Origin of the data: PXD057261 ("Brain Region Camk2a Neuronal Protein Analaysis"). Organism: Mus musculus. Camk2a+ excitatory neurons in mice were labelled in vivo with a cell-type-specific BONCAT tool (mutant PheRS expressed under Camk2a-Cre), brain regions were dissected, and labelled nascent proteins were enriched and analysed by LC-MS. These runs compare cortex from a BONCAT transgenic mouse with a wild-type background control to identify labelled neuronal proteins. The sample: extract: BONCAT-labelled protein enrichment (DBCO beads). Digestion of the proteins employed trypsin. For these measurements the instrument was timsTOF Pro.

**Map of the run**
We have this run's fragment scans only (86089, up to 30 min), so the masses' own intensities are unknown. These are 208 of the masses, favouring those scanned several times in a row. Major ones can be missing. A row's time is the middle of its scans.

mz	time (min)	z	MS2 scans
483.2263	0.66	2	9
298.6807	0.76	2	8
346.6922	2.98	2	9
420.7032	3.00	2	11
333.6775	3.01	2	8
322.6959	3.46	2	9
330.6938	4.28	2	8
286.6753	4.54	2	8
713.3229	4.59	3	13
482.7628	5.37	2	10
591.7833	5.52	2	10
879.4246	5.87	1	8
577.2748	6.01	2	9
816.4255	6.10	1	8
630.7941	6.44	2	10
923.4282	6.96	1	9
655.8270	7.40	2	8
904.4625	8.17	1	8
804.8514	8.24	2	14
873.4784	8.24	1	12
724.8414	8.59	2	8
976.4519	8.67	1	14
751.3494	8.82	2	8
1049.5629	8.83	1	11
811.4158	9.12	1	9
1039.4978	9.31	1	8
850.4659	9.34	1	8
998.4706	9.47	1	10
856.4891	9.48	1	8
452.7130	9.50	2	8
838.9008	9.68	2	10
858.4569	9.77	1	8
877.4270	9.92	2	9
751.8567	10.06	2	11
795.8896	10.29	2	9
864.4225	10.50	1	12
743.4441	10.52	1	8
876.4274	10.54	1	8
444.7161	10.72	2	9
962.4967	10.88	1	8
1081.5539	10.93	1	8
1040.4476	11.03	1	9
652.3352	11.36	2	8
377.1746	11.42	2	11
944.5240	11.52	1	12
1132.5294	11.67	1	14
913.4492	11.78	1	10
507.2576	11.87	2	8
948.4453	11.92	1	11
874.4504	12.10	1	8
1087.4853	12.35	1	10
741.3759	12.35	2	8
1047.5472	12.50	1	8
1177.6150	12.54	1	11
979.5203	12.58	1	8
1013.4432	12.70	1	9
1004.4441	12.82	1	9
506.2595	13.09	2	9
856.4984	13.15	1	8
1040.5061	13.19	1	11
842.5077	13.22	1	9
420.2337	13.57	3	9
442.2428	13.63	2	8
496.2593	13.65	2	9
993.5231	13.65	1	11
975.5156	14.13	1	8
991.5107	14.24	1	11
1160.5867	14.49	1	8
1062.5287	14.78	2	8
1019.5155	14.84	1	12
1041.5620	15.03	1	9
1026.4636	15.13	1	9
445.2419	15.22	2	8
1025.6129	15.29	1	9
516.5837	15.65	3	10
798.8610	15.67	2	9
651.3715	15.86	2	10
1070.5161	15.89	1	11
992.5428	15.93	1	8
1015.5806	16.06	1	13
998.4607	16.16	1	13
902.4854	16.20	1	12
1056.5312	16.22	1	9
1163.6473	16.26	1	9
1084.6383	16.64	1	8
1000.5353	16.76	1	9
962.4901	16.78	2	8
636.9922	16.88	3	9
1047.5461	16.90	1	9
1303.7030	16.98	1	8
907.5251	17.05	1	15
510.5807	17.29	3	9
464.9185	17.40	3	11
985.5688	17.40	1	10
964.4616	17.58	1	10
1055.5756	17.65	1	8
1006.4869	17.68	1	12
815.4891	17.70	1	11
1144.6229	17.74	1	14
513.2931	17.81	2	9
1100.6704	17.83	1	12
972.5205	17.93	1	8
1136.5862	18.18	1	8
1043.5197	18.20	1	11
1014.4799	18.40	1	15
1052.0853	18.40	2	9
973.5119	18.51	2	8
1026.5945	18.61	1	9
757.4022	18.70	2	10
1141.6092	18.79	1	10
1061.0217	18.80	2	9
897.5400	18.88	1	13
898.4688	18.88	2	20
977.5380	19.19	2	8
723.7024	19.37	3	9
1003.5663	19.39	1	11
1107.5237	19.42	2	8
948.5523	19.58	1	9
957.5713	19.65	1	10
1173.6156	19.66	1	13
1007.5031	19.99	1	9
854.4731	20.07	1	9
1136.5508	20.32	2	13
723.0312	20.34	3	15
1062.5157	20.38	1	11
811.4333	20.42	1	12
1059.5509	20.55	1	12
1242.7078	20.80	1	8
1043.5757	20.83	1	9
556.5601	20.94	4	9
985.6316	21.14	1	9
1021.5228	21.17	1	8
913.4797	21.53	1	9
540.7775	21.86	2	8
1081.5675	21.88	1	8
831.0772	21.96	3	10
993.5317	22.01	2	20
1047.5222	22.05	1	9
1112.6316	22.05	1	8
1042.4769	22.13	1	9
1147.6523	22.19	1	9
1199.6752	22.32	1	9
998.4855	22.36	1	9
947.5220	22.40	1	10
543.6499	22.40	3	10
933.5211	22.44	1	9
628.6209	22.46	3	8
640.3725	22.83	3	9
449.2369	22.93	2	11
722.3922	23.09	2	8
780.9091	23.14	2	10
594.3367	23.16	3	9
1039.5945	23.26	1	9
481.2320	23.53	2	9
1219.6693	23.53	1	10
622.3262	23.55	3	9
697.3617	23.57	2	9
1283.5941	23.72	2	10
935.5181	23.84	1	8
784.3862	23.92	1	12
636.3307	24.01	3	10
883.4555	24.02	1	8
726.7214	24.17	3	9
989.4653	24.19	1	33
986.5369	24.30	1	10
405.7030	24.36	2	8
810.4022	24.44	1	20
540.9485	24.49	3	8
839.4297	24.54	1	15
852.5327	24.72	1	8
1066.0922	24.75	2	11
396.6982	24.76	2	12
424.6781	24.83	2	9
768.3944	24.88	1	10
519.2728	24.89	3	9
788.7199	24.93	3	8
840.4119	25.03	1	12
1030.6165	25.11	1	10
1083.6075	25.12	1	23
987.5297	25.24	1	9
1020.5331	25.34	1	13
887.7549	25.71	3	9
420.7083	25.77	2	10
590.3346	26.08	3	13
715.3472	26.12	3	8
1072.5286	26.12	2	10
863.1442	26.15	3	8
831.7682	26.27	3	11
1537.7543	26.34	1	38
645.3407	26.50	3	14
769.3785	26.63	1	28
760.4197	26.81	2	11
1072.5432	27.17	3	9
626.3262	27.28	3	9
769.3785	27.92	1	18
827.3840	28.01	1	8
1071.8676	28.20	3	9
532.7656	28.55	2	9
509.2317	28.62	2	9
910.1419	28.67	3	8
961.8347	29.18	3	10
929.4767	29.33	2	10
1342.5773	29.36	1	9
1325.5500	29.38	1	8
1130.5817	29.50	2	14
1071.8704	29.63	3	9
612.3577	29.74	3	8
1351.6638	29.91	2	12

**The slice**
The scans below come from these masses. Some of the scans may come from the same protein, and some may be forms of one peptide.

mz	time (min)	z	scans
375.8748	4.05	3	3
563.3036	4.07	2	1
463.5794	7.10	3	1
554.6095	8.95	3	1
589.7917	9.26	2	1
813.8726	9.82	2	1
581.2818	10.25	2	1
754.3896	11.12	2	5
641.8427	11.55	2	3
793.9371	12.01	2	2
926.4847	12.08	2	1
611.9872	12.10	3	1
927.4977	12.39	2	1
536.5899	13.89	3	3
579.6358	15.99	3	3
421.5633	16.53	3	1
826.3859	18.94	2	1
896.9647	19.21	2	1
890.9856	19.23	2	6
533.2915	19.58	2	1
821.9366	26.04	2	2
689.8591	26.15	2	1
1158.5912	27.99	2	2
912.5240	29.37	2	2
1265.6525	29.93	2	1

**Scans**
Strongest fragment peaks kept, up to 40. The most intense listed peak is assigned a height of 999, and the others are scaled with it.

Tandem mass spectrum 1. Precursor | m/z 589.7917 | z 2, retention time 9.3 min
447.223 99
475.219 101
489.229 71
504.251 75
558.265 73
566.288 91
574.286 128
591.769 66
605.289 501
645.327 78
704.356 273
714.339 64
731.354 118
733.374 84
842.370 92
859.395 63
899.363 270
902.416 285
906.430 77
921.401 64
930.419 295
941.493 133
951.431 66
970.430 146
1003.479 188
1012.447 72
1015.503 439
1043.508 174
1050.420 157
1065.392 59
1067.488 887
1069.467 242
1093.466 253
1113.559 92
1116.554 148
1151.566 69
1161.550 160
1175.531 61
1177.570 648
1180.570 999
Best candidate: YLS[-18.0106]EVASGENK - 55% / YLSE[-18.0106]VASGENK - 30%
The peaks do not settle the modification site.
What each peak is (best match): [(447.223, "y4"), (475.219, "b4"), (574.286, "b5"), (605.289, "y6"), (645.327, "b6"), (704.356, "y7"), (714.339, "b7-H2O"), (902.416, "y9"), (1015.503, "y10")]

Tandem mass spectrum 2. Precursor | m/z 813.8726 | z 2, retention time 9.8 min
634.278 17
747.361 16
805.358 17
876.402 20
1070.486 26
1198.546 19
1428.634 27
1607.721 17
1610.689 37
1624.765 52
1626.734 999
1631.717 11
Best candidate: [+27.9949]-AVTEQGHELSNEER - 40%
What each peak is: [(634.278, "y5"), (747.361, "y6"), (805.358, "precursor-NH3 2+"), (876.402, "y7"), (1070.486, "y9"), (1198.546, "y10"), (1428.634, "y12"), (1626.734, "precursor")]

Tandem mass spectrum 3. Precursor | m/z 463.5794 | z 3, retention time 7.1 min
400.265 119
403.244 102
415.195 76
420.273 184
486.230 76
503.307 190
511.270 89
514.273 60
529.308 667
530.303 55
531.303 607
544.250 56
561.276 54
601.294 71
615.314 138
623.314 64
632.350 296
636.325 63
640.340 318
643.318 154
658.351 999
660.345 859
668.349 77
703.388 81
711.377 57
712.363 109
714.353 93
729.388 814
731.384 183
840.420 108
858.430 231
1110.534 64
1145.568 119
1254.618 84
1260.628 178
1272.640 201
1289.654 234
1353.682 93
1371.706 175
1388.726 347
Best candidate: VRFQEAEERPK - 99%
What each peak is: [(400.265, "y3"), (403.244, "b3"), (415.195, "int. EER"), (486.230, "b8-H2O 2+"), (503.307, "a4"), (514.273, "b4-NH3"), (529.308, "y4"), (531.303, "b4"), (561.276, "int. RFQE"), (632.350, "a5"), (636.325, "y10-H2O 2+"), (640.340, "y5-H2O"), (643.318, "b5-NH3"), (658.351, "y5"), (660.345, "b5"), (703.388, "a6"), (711.377, "y6-H2O"), (712.363, "y6-NH3"), (714.353, "b6-NH3"), (729.388, "y6"), (731.384, "b6"), (840.420, "y7-H2O"), (858.430, "y7"), (1145.568, "b9"), (1272.640, "y10-NH3"), (1289.654, "y10"), (1388.726, "precursor")]

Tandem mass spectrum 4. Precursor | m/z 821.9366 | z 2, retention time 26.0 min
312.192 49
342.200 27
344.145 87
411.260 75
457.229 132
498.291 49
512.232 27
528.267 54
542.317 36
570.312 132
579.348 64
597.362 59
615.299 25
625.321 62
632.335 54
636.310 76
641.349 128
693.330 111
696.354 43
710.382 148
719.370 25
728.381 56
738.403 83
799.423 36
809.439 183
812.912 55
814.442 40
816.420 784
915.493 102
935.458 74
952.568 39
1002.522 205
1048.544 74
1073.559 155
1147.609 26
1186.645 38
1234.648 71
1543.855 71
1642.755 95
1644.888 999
Best candidate: DLDLLASVPSPSSVSR - 99%
What each peak is: [(342.200, "int. LDL"), (344.145, "b3"), (457.229, "b4"), (542.317, "a5"), (570.312, "b5"), (632.335, "y6"), (641.349, "b6"), (719.370, "y7"), (728.381, "b7"), (809.439, "b8-H2O"), (816.420, "y8"), (915.493, "y9"), (1002.522, "y10"), (1073.559, "y11"), (1186.645, "y12")]

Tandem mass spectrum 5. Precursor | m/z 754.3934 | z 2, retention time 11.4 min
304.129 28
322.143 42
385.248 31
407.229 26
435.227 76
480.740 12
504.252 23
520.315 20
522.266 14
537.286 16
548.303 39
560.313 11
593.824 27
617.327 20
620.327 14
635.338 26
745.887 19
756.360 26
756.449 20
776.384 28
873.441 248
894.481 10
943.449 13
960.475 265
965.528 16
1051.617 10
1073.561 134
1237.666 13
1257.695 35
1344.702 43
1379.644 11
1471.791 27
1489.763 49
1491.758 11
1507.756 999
Best candidate: YSALLSPSEQEKR - 99%
What each peak is: [(304.129, "b3-H2O"), (322.143, "b3"), (407.229, "a4"), (435.227, "b4"), (480.740, "y8 2+"), (520.315, "a5"), (537.286, "y9 2+"), (548.303, "b5"), (560.313, "y4"), (593.824, "y10 2+"), (617.327, "b6-H2O"), (620.327, "y11-H2O 2+"), (635.338, "b6"), (745.887, "precursor-NH3 2+"), (776.384, "y6"), (873.441, "y7"), (943.449, "y8-NH3"), (960.475, "y8"), (1073.561, "y9"), (1257.695, "y11"), (1344.702, "y12")]

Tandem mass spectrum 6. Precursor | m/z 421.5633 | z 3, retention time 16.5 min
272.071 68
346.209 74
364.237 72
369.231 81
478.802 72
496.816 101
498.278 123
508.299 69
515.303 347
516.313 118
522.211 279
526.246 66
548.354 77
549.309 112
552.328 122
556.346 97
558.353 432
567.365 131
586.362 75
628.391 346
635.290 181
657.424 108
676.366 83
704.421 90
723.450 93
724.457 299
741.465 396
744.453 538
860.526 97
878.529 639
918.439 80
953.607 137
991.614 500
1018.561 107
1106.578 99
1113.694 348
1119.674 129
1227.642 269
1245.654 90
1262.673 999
Best candidate: C[+39.9949]QLHLLPSRR - 90%
What each peak is: [(272.071, "b2"), (498.278, "y4-NH3"), (515.303, "y4"), (522.211, "b4"), (628.391, "y5"), (635.290, "b5"), (723.450, "y6-H2O"), (724.457, "y6-NH3"), (741.465, "y6"), (860.526, "y7-H2O"), (878.529, "y7"), (991.614, "y8"), (1119.674, "y9"), (1262.673, "precursor")]

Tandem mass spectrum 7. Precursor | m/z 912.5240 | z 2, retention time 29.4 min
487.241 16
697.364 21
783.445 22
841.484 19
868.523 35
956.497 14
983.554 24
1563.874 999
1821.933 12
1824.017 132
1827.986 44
Best candidate: LFPPSSLVDPTLAPLTR - 60%
What each peak is: [(841.484, "b8"), (868.523, "y8"), (956.497, "b9"), (983.554, "y9"), (1563.874, "y15"), (1824.017, "precursor")]

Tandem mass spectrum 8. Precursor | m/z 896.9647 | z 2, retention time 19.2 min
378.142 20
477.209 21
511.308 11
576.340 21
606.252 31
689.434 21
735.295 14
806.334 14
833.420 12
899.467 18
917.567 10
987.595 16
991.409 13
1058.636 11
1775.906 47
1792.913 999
Best candidate: [-17.0265]-QHEVEEAANILTATRK - 90%
What each peak is: [(378.142, "b3"), (477.209, "b4"), (576.340, "y5"), (606.252, "b5"), (689.434, "y6"), (735.295, "b6"), (806.334, "b7"), (987.595, "y9"), (991.409, "b9"), (1058.636, "y10"), (1792.913, "precursor")]

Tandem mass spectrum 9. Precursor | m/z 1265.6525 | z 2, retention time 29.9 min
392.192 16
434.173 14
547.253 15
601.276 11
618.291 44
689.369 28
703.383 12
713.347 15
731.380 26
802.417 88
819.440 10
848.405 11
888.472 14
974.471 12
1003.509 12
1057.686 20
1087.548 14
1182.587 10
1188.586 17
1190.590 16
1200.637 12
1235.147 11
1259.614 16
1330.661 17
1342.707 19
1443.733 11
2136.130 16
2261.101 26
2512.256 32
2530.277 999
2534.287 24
Best candidate: ATM[+15.9949]NLALAGDILAAGQDAQC[+57.0215]QLLR - 99%
What each peak is: [(434.173, "b4"), (547.253, "b5"), (601.276, "b6-NH3"), (618.291, "b6"), (689.369, "y5"), (703.383, "a7"), (731.380, "b7"), (802.417, "b8"), (888.472, "y7"), (974.471, "b10"), (1003.509, "y8"), (1087.548, "b11"), (1188.586, "y10"), (1200.637, "b12"), (1259.614, "y11"), (1330.661, "y12"), (1342.707, "b14"), (1443.733, "y13"), (2530.277, "precursor")]

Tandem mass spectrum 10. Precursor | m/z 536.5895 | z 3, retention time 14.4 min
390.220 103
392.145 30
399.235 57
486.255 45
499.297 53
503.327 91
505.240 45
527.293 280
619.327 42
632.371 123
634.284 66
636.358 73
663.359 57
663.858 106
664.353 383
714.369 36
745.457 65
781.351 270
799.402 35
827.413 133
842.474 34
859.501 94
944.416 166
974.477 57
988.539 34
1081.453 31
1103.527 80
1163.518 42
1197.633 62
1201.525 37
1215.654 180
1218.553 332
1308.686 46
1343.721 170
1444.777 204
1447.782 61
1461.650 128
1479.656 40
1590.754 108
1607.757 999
Best candidate: RIEQHYFEDWGK - 99%
What each peak is: [(392.145, "int. FED"), (399.235, "b3"), (499.297, "a4"), (505.240, "y4"), (527.293, "b4"), (634.284, "y5"), (636.358, "a5"), (664.353, "b5"), (781.351, "y6"), (827.413, "b6"), (944.416, "y7"), (974.477, "b7"), (1103.527, "b8"), (1201.525, "b9-NH3"), (1218.553, "b9"), (1461.650, "b11"), (1607.757, "precursor")]

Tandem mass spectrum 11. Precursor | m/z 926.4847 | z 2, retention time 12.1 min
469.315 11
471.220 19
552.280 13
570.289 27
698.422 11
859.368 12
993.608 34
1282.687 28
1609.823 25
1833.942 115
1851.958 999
Best candidate: ELNNVC[+57.0215]EPVVTQPKPK - 90%
What each peak is: [(469.315, "y4"), (471.220, "b4"), (552.280, "b5-H2O"), (570.289, "b5"), (698.422, "y6"), (859.368, "b7"), (993.608, "y9"), (1282.687, "y11"), (1851.958, "precursor")]

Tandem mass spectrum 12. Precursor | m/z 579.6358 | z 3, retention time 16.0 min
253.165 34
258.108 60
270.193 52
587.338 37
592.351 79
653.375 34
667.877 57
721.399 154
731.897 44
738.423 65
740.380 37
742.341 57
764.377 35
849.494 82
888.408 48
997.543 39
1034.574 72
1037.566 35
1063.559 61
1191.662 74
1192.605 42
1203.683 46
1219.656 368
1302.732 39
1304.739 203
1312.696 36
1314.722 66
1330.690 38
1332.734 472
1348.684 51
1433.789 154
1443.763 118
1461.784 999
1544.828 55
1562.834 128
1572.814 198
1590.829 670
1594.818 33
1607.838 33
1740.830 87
Best candidate: LRPPGAEKPSWLEEQ - 99%
What each peak is: [(253.165, "b2-NH3"), (258.108, "y2-H2O"), (270.193, "b2"), (592.351, "b6"), (721.399, "b7"), (742.341, "int. PSWLEE"), (849.494, "b8"), (888.408, "y7"), (1191.662, "a11"), (1219.656, "b11"), (1304.739, "a12"), (1314.722, "b12-H2O"), (1332.734, "b12"), (1433.789, "a13"), (1443.763, "b13-H2O"), (1461.784, "b13"), (1562.834, "a14"), (1572.814, "b14-H2O"), (1590.829, "b14")]

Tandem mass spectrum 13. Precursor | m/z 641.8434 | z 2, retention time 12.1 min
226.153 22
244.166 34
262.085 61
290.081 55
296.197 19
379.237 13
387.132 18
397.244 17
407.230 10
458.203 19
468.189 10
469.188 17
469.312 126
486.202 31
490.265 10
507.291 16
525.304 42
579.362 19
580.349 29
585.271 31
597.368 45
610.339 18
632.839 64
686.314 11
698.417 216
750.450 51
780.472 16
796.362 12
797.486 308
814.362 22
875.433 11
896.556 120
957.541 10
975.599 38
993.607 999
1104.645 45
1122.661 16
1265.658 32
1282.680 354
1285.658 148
Against scan 11, this peptide measures about 569.28 Da lighter. Shared peaks include that scan's y4, y6 and y9. Shifted by that mass: scan 11's b7 to 290.081 (b2 here).
Best candidate: C[+57.0215]EPVVTQPKPK - 99%
What each peak is: [(226.153, "y2-H2O"), (244.166, "y2"), (262.085, "a2"), (290.081, "b2"), (296.197, "int. PVV"), (387.132, "b3"), (397.244, "int. PVVT"), (458.203, "a4"), (468.189, "b4-H2O"), (469.312, "y4"), (486.202, "b4"), (525.304, "int. PVVTQ"), (580.349, "y5-NH3"), (585.271, "b5"), (597.368, "y5"), (632.839, "precursor-H2O 2+"), (686.314, "b6"), (698.417, "y6"), (780.472, "y7-NH3"), (796.362, "b7-H2O"), (797.486, "y7"), (814.362, "b7"), (896.556, "y8"), (975.599, "y9-H2O"), (993.607, "y9"), (1104.645, "y10-H2O"), (1122.661, "y10"), (1282.680, "precursor")]

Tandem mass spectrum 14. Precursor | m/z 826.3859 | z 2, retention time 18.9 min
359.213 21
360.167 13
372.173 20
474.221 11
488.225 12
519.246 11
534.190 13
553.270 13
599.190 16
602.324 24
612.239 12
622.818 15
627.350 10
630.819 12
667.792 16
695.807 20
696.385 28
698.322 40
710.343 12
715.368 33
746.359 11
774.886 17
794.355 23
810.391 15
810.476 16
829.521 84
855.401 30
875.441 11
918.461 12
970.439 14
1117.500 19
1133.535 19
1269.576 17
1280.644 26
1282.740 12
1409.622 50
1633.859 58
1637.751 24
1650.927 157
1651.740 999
Best candidate: [+42.0106]-TVEFEEC[+57.0215]IKDSPR - 90%
What each peak is: [(372.173, "b3"), (519.246, "b4"), (602.324, "y5"), (875.441, "y7"), (1133.535, "y9"), (1409.622, "y11")]

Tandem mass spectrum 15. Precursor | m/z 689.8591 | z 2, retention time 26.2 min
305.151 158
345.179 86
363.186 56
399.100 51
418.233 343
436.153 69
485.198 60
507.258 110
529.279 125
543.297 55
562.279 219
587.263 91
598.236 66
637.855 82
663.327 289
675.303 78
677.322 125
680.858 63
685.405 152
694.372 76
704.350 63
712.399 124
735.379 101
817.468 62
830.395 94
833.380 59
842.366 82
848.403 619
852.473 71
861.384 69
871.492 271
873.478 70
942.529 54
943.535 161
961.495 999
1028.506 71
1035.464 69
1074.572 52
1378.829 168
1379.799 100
Best candidate: [+27.9949]-YLILNATQAESK - 85%
What each peak is: [(305.151, "b2"), (345.179, "y3-H2O"), (363.186, "y3"), (418.233, "b3"), (529.279, "y10-NH3 2+"), (562.279, "y5"), (663.327, "y6"), (680.858, "precursor-H2O 2+"), (830.395, "y8-H2O"), (848.403, "y8"), (961.495, "y9"), (1074.572, "y10")]

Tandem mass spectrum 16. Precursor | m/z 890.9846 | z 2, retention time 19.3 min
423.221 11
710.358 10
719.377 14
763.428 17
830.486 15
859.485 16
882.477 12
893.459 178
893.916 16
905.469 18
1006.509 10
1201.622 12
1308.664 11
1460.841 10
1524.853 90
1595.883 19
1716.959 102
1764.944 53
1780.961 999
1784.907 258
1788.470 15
Best candidate: NAAPILHLSGM[+15.9949]DVTVVK - 90%
What each peak is: [(710.358, "b14-NH3 2+"), (830.486, "b8"), (882.477, "precursor-NH3 2+"), (1201.622, "y11"), (1460.841, "y14-CH4SO"), (1524.853, "y14"), (1595.883, "y15"), (1780.961, "precursor")]

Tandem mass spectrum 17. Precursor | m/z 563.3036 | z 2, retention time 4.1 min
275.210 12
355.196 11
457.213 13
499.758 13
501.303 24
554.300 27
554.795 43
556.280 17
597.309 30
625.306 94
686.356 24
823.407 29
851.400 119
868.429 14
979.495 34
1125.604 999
Best candidate: RGNEPAPEKK - 90%
What each peak is: [(275.210, "y2"), (355.196, "int. PEK"), (457.213, "b4"), (501.303, "y4"), (554.300, "precursor-H2O 2+"), (554.795, "precursor-NH3 2+"), (597.309, "a6"), (625.306, "b6"), (823.407, "a8"), (851.400, "b8"), (979.495, "b9"), (1125.604, "precursor")]

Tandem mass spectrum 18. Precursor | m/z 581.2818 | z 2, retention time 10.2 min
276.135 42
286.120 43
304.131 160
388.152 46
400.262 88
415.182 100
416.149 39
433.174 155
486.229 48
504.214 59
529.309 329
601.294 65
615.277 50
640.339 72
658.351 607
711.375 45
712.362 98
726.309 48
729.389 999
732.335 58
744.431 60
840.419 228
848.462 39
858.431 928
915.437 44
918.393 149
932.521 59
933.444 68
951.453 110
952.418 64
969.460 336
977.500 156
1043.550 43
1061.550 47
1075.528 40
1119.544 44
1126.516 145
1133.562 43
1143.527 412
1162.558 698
Against scan 3, the neutral mass is about 227.17 Da lighter. Recurring here: that scan's y3, y4, y5, y6 and y7. Moved by the same mass: that scan's b4 to 304.131 (b2 here), b5 to 433.174 (b3 here), b6 to 504.214 (b4 here), b9 to 918.393 (b7 here).
Best candidate: [+27.9949]-FQEAEERPK - 85%
What each peak is: [(276.135, "a2"), (286.120, "b2-H2O"), (304.131, "b2"), (400.262, "y3"), (416.149, "b3-NH3"), (433.174, "b3"), (486.229, "int. AEER"), (504.214, "b4"), (529.309, "y4"), (640.339, "y5-H2O"), (658.351, "y5"), (711.375, "y6-H2O"), (712.362, "y6-NH3"), (729.389, "y6"), (840.419, "y7-H2O"), (858.431, "y7"), (918.393, "b7"), (969.460, "y8-NH3")]

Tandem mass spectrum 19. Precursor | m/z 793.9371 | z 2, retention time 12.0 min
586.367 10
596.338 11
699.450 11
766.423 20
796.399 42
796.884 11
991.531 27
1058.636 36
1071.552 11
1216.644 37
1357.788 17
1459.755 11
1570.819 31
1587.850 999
Best candidate: EKLPQPVYETVQR - 60%
What each peak is: [(596.338, "b5"), (991.531, "y8"), (1216.644, "y10")]
Probable second peptide in the scan: DDNGKPYVLPSVRK (2+), giving y5 586.367, y6 699.450, y9 1058.636, y12 1357.788

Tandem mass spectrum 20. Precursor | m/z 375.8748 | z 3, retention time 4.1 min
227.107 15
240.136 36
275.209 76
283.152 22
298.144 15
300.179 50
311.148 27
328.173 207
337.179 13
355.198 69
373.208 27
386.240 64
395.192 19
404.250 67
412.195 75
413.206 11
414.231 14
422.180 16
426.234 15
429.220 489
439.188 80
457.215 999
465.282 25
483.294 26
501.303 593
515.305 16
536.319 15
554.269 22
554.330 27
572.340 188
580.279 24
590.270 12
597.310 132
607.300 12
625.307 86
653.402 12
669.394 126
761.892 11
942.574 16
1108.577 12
The same neutral mass as scan 17, at another charge and at about the same time. The peaks in common include scan 17's b4, b6, y2 and y4.
Best candidate: RGNEPAPEKK - 99%
What each peak is: [(275.209, "y2"), (300.179, "a3"), (311.148, "b3-NH3"), (328.173, "b3"), (355.198, "int. PEK"), (386.240, "y3-H2O"), (395.192, "int. EPAP"), (404.250, "y3"), (426.234, "int. APEK"), (429.220, "a4"), (457.215, "b4"), (483.294, "y4-H2O"), (501.303, "y4"), (554.269, "b5"), (554.330, "y5-H2O"), (572.340, "y5"), (597.310, "a6"), (607.300, "b6-H2O"), (625.307, "b6"), (669.394, "y6")]

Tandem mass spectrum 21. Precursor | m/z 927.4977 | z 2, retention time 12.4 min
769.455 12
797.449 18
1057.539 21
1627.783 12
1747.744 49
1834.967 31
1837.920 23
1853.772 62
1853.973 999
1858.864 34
Best candidate: VKELNNVC[+57.0215]EPVVTQPK - 60%
What each peak is: [(769.455, "a7"), (797.449, "b7"), (1057.539, "y9"), (1853.973, "precursor")]

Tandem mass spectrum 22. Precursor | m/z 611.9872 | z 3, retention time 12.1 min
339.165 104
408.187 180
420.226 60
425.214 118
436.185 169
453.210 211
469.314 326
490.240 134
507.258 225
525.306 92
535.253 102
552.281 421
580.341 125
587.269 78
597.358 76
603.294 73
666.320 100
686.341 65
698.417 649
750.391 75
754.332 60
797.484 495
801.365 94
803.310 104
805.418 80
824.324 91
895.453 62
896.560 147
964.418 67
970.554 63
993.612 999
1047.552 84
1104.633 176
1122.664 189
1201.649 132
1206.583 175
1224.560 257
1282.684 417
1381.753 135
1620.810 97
Against scan 11, this peptide measures about 18.02 Da lighter. Shared peaks include that scan's y4, y6, y9 and y11. Shifted by that mass: that scan's b4 to 453.210, b5 to 552.281.
Best candidate: [-18.0106]-ELNNVC[+57.0215]EPVVTQPKPK - 70%
What each peak is: [(339.165, "b3"), (425.214, "a4"), (436.185, "b4-NH3"), (453.210, "b4"), (469.314, "y4"), (525.306, "int. PVVTQ"), (535.253, "b5-NH3"), (552.281, "b5"), (580.341, "y5-NH3"), (698.417, "y6"), (797.484, "y7"), (805.418, "y14 2+"), (824.324, "b7-NH3"), (896.560, "y8"), (993.612, "y9"), (1104.633, "y10-H2O"), (1122.664, "y10"), (1282.684, "y11"), (1381.753, "y12")]

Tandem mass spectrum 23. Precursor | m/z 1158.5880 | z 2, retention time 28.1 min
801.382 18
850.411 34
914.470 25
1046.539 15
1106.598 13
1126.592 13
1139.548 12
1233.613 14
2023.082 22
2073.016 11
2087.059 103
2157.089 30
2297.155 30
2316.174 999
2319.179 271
Best candidate: SAAPVM[+15.9949]DLLGLDAPVAC[+57.0215]SIANSK - 60%
What each peak is: [(801.382, "b8"), (850.411, "y8"), (914.470, "b9"), (1046.539, "y10"), (1126.592, "precursor-CH4SO 2+"), (2087.059, "y20"), (2316.174, "precursor")]

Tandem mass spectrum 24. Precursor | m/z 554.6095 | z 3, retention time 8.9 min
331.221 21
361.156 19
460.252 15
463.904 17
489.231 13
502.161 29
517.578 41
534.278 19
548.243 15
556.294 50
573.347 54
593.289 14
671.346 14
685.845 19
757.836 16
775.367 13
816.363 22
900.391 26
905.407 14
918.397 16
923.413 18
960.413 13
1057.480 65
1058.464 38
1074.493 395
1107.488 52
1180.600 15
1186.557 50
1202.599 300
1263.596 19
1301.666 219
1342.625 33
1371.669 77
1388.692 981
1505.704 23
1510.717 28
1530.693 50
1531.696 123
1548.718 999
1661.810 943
Best candidate: LC[+57.0215]SVKPC[+57.0215]EDIERR - 99%
What each peak is: [(331.221, "y2"), (361.156, "b3"), (489.231, "y7 2+"), (502.161, "int. PC[+57.0215]ED"), (573.347, "y4"), (593.289, "y9-NH3 2+"), (671.346, "y5-NH3"), (685.845, "y11-H2O 2+"), (960.413, "y7-NH3"), (1057.480, "y8-NH3"), (1074.493, "y8"), (1202.599, "y9"), (1301.666, "y10"), (1371.669, "y11-NH3"), (1388.692, "y11"), (1530.693, "y12-H2O"), (1531.696, "y12-NH3"), (1548.718, "y12"), (1661.810, "precursor")]

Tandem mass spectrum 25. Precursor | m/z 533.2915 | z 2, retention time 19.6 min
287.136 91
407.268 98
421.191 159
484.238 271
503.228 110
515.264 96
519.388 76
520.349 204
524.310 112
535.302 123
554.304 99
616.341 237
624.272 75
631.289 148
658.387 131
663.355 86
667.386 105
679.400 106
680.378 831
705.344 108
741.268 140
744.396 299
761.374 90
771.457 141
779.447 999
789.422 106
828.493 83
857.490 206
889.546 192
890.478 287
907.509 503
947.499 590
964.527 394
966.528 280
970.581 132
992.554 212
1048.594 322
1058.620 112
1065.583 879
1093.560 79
Best candidate: TGQVC[+57.0215]LFLK - 99%
What each peak is: [(287.136, "b3"), (407.268, "y3"), (421.191, "int. C[+57.0215]LF"), (520.349, "y4"), (663.355, "y5-NH3"), (680.378, "y5"), (779.447, "y6"), (890.478, "y7-NH3"), (907.509, "y7"), (947.499, "y8-NH3"), (964.527, "y8")]

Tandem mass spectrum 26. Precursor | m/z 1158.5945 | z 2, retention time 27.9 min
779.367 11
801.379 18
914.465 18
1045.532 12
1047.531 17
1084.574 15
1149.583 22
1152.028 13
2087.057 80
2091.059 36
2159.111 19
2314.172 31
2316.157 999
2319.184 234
Best candidate: SAAPVM[+15.9949]DLLGLDAPVAC[+57.0215]SIANSK - 60%
What each peak is: [(779.367, "y7"), (801.379, "b8"), (914.465, "b9"), (1084.574, "b11"), (1149.583, "precursor-H2O 2+"), (2087.057, "y20"), (2316.157, "precursor")]

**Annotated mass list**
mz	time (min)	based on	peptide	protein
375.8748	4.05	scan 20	RGNEPAPEKK	Smap2
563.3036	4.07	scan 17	RGNEPAPEKK	Smap2
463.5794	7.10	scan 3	VRFQEAEERPK	Hsph1
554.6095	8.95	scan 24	LC[+57.0215]SVKPC[+57.0215]EDIERR	a variant or close relative of Acap2
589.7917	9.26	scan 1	YLS[-18.0106]EVASGENK (site uncertain)	Ywhab
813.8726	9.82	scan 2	[+27.9949]-AVTEQGHELSNEER (only a guess)	Ywhab, if the peptide is right
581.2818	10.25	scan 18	[+27.9949]-FQEAEERPK	Hsph1
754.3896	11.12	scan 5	YSALLSPSEQEKR	Acap2
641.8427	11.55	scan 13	C[+57.0215]EPVVTQPKPK	Hsph1
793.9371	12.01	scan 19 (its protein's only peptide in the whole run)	EKLPQPVYETVQR (uncertain)	Dus2, if the peptide is right (rests on one peptide)
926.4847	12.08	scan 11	ELNNVC[+57.0215]EPVVTQPKPK	Hsph1
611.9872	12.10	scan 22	[-18.0106]-ELNNVC[+57.0215]EPVVTQPKPK (uncertain)	Hsph1, if the peptide is right
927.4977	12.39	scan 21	VKELNNVC[+57.0215]EPVVTQPK (uncertain)	Hsph1, if the peptide is right
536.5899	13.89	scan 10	RIEQHYFEDWGK	Mtx2
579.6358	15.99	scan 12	LRPPGAEKPSWLEEQ	Arfip2
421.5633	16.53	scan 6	C[+39.9949]QLHLLPSRR	Preb
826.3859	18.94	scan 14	[+42.0106]-TVEFEEC[+57.0215]IKDSPR	a variant or close relative of Acap2
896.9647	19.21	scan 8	[-17.0265]-QHEVEEAANILTATRK	Acap2
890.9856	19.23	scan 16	NAAPILHLSGM[+15.9949]DVTVVK	Agk
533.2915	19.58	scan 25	TGQVC[+57.0215]LFLK	Acap2
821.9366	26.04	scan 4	DLDLLASVPSPSSVSR	Smap2
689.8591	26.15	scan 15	[+27.9949]-YLILNATQAESK	Ywhab
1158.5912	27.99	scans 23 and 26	SAAPVM[+15.9949]DLLGLDAPVAC[+57.0215]SIANSK (uncertain)	Smap2, if the peptide is right
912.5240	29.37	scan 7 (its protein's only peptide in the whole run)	LFPPSSLVDPTLAPLTR (uncertain)	Rims2, if the peptide is right (rests on one peptide)
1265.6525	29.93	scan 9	ATM[+15.9949]NLALAGDILAAGQDAQC[+57.0215]QLLR	Preb

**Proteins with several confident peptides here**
- Scans 1 and 15: 2 peptides of 14-3-3 protein beta/alpha (Ywhab, Q9CQV8). These scans cover residues 106-117 and 130-140 of its 246 residues. Scan 2 may belong here too.
- Scans 3, 11, 13 and 18: 4 peptides of Heat shock protein 105 kDa (Hsph1, Q61699). These scans cover residues 705-715 and 792-807 of its 858 residues. Scans 21 and 22 may belong here too.
- Scans 4, 17 and 20: 2 peptides of Stromal membrane-associated protein 2 (Smap2, Q7TN29). These scans cover residues 143-152 and 210-225 of its 428 residues. Scans 23 and 26 may belong here too.
- Scans 5, 8, 14, 24 and 25: 5 peptides of Arf-GAP with coiled-coil, ANK repeat and PH domain-containing protein 2 (Acap2, Q6ZQK5) or of its close relatives.
- Scans 6 and 9: 2 peptides of Guanine nucleotide-exchange factor SEC12 (Preb, Q9WUQ2). These scans cover residues 71-94 and 378-387 of its 417 residues.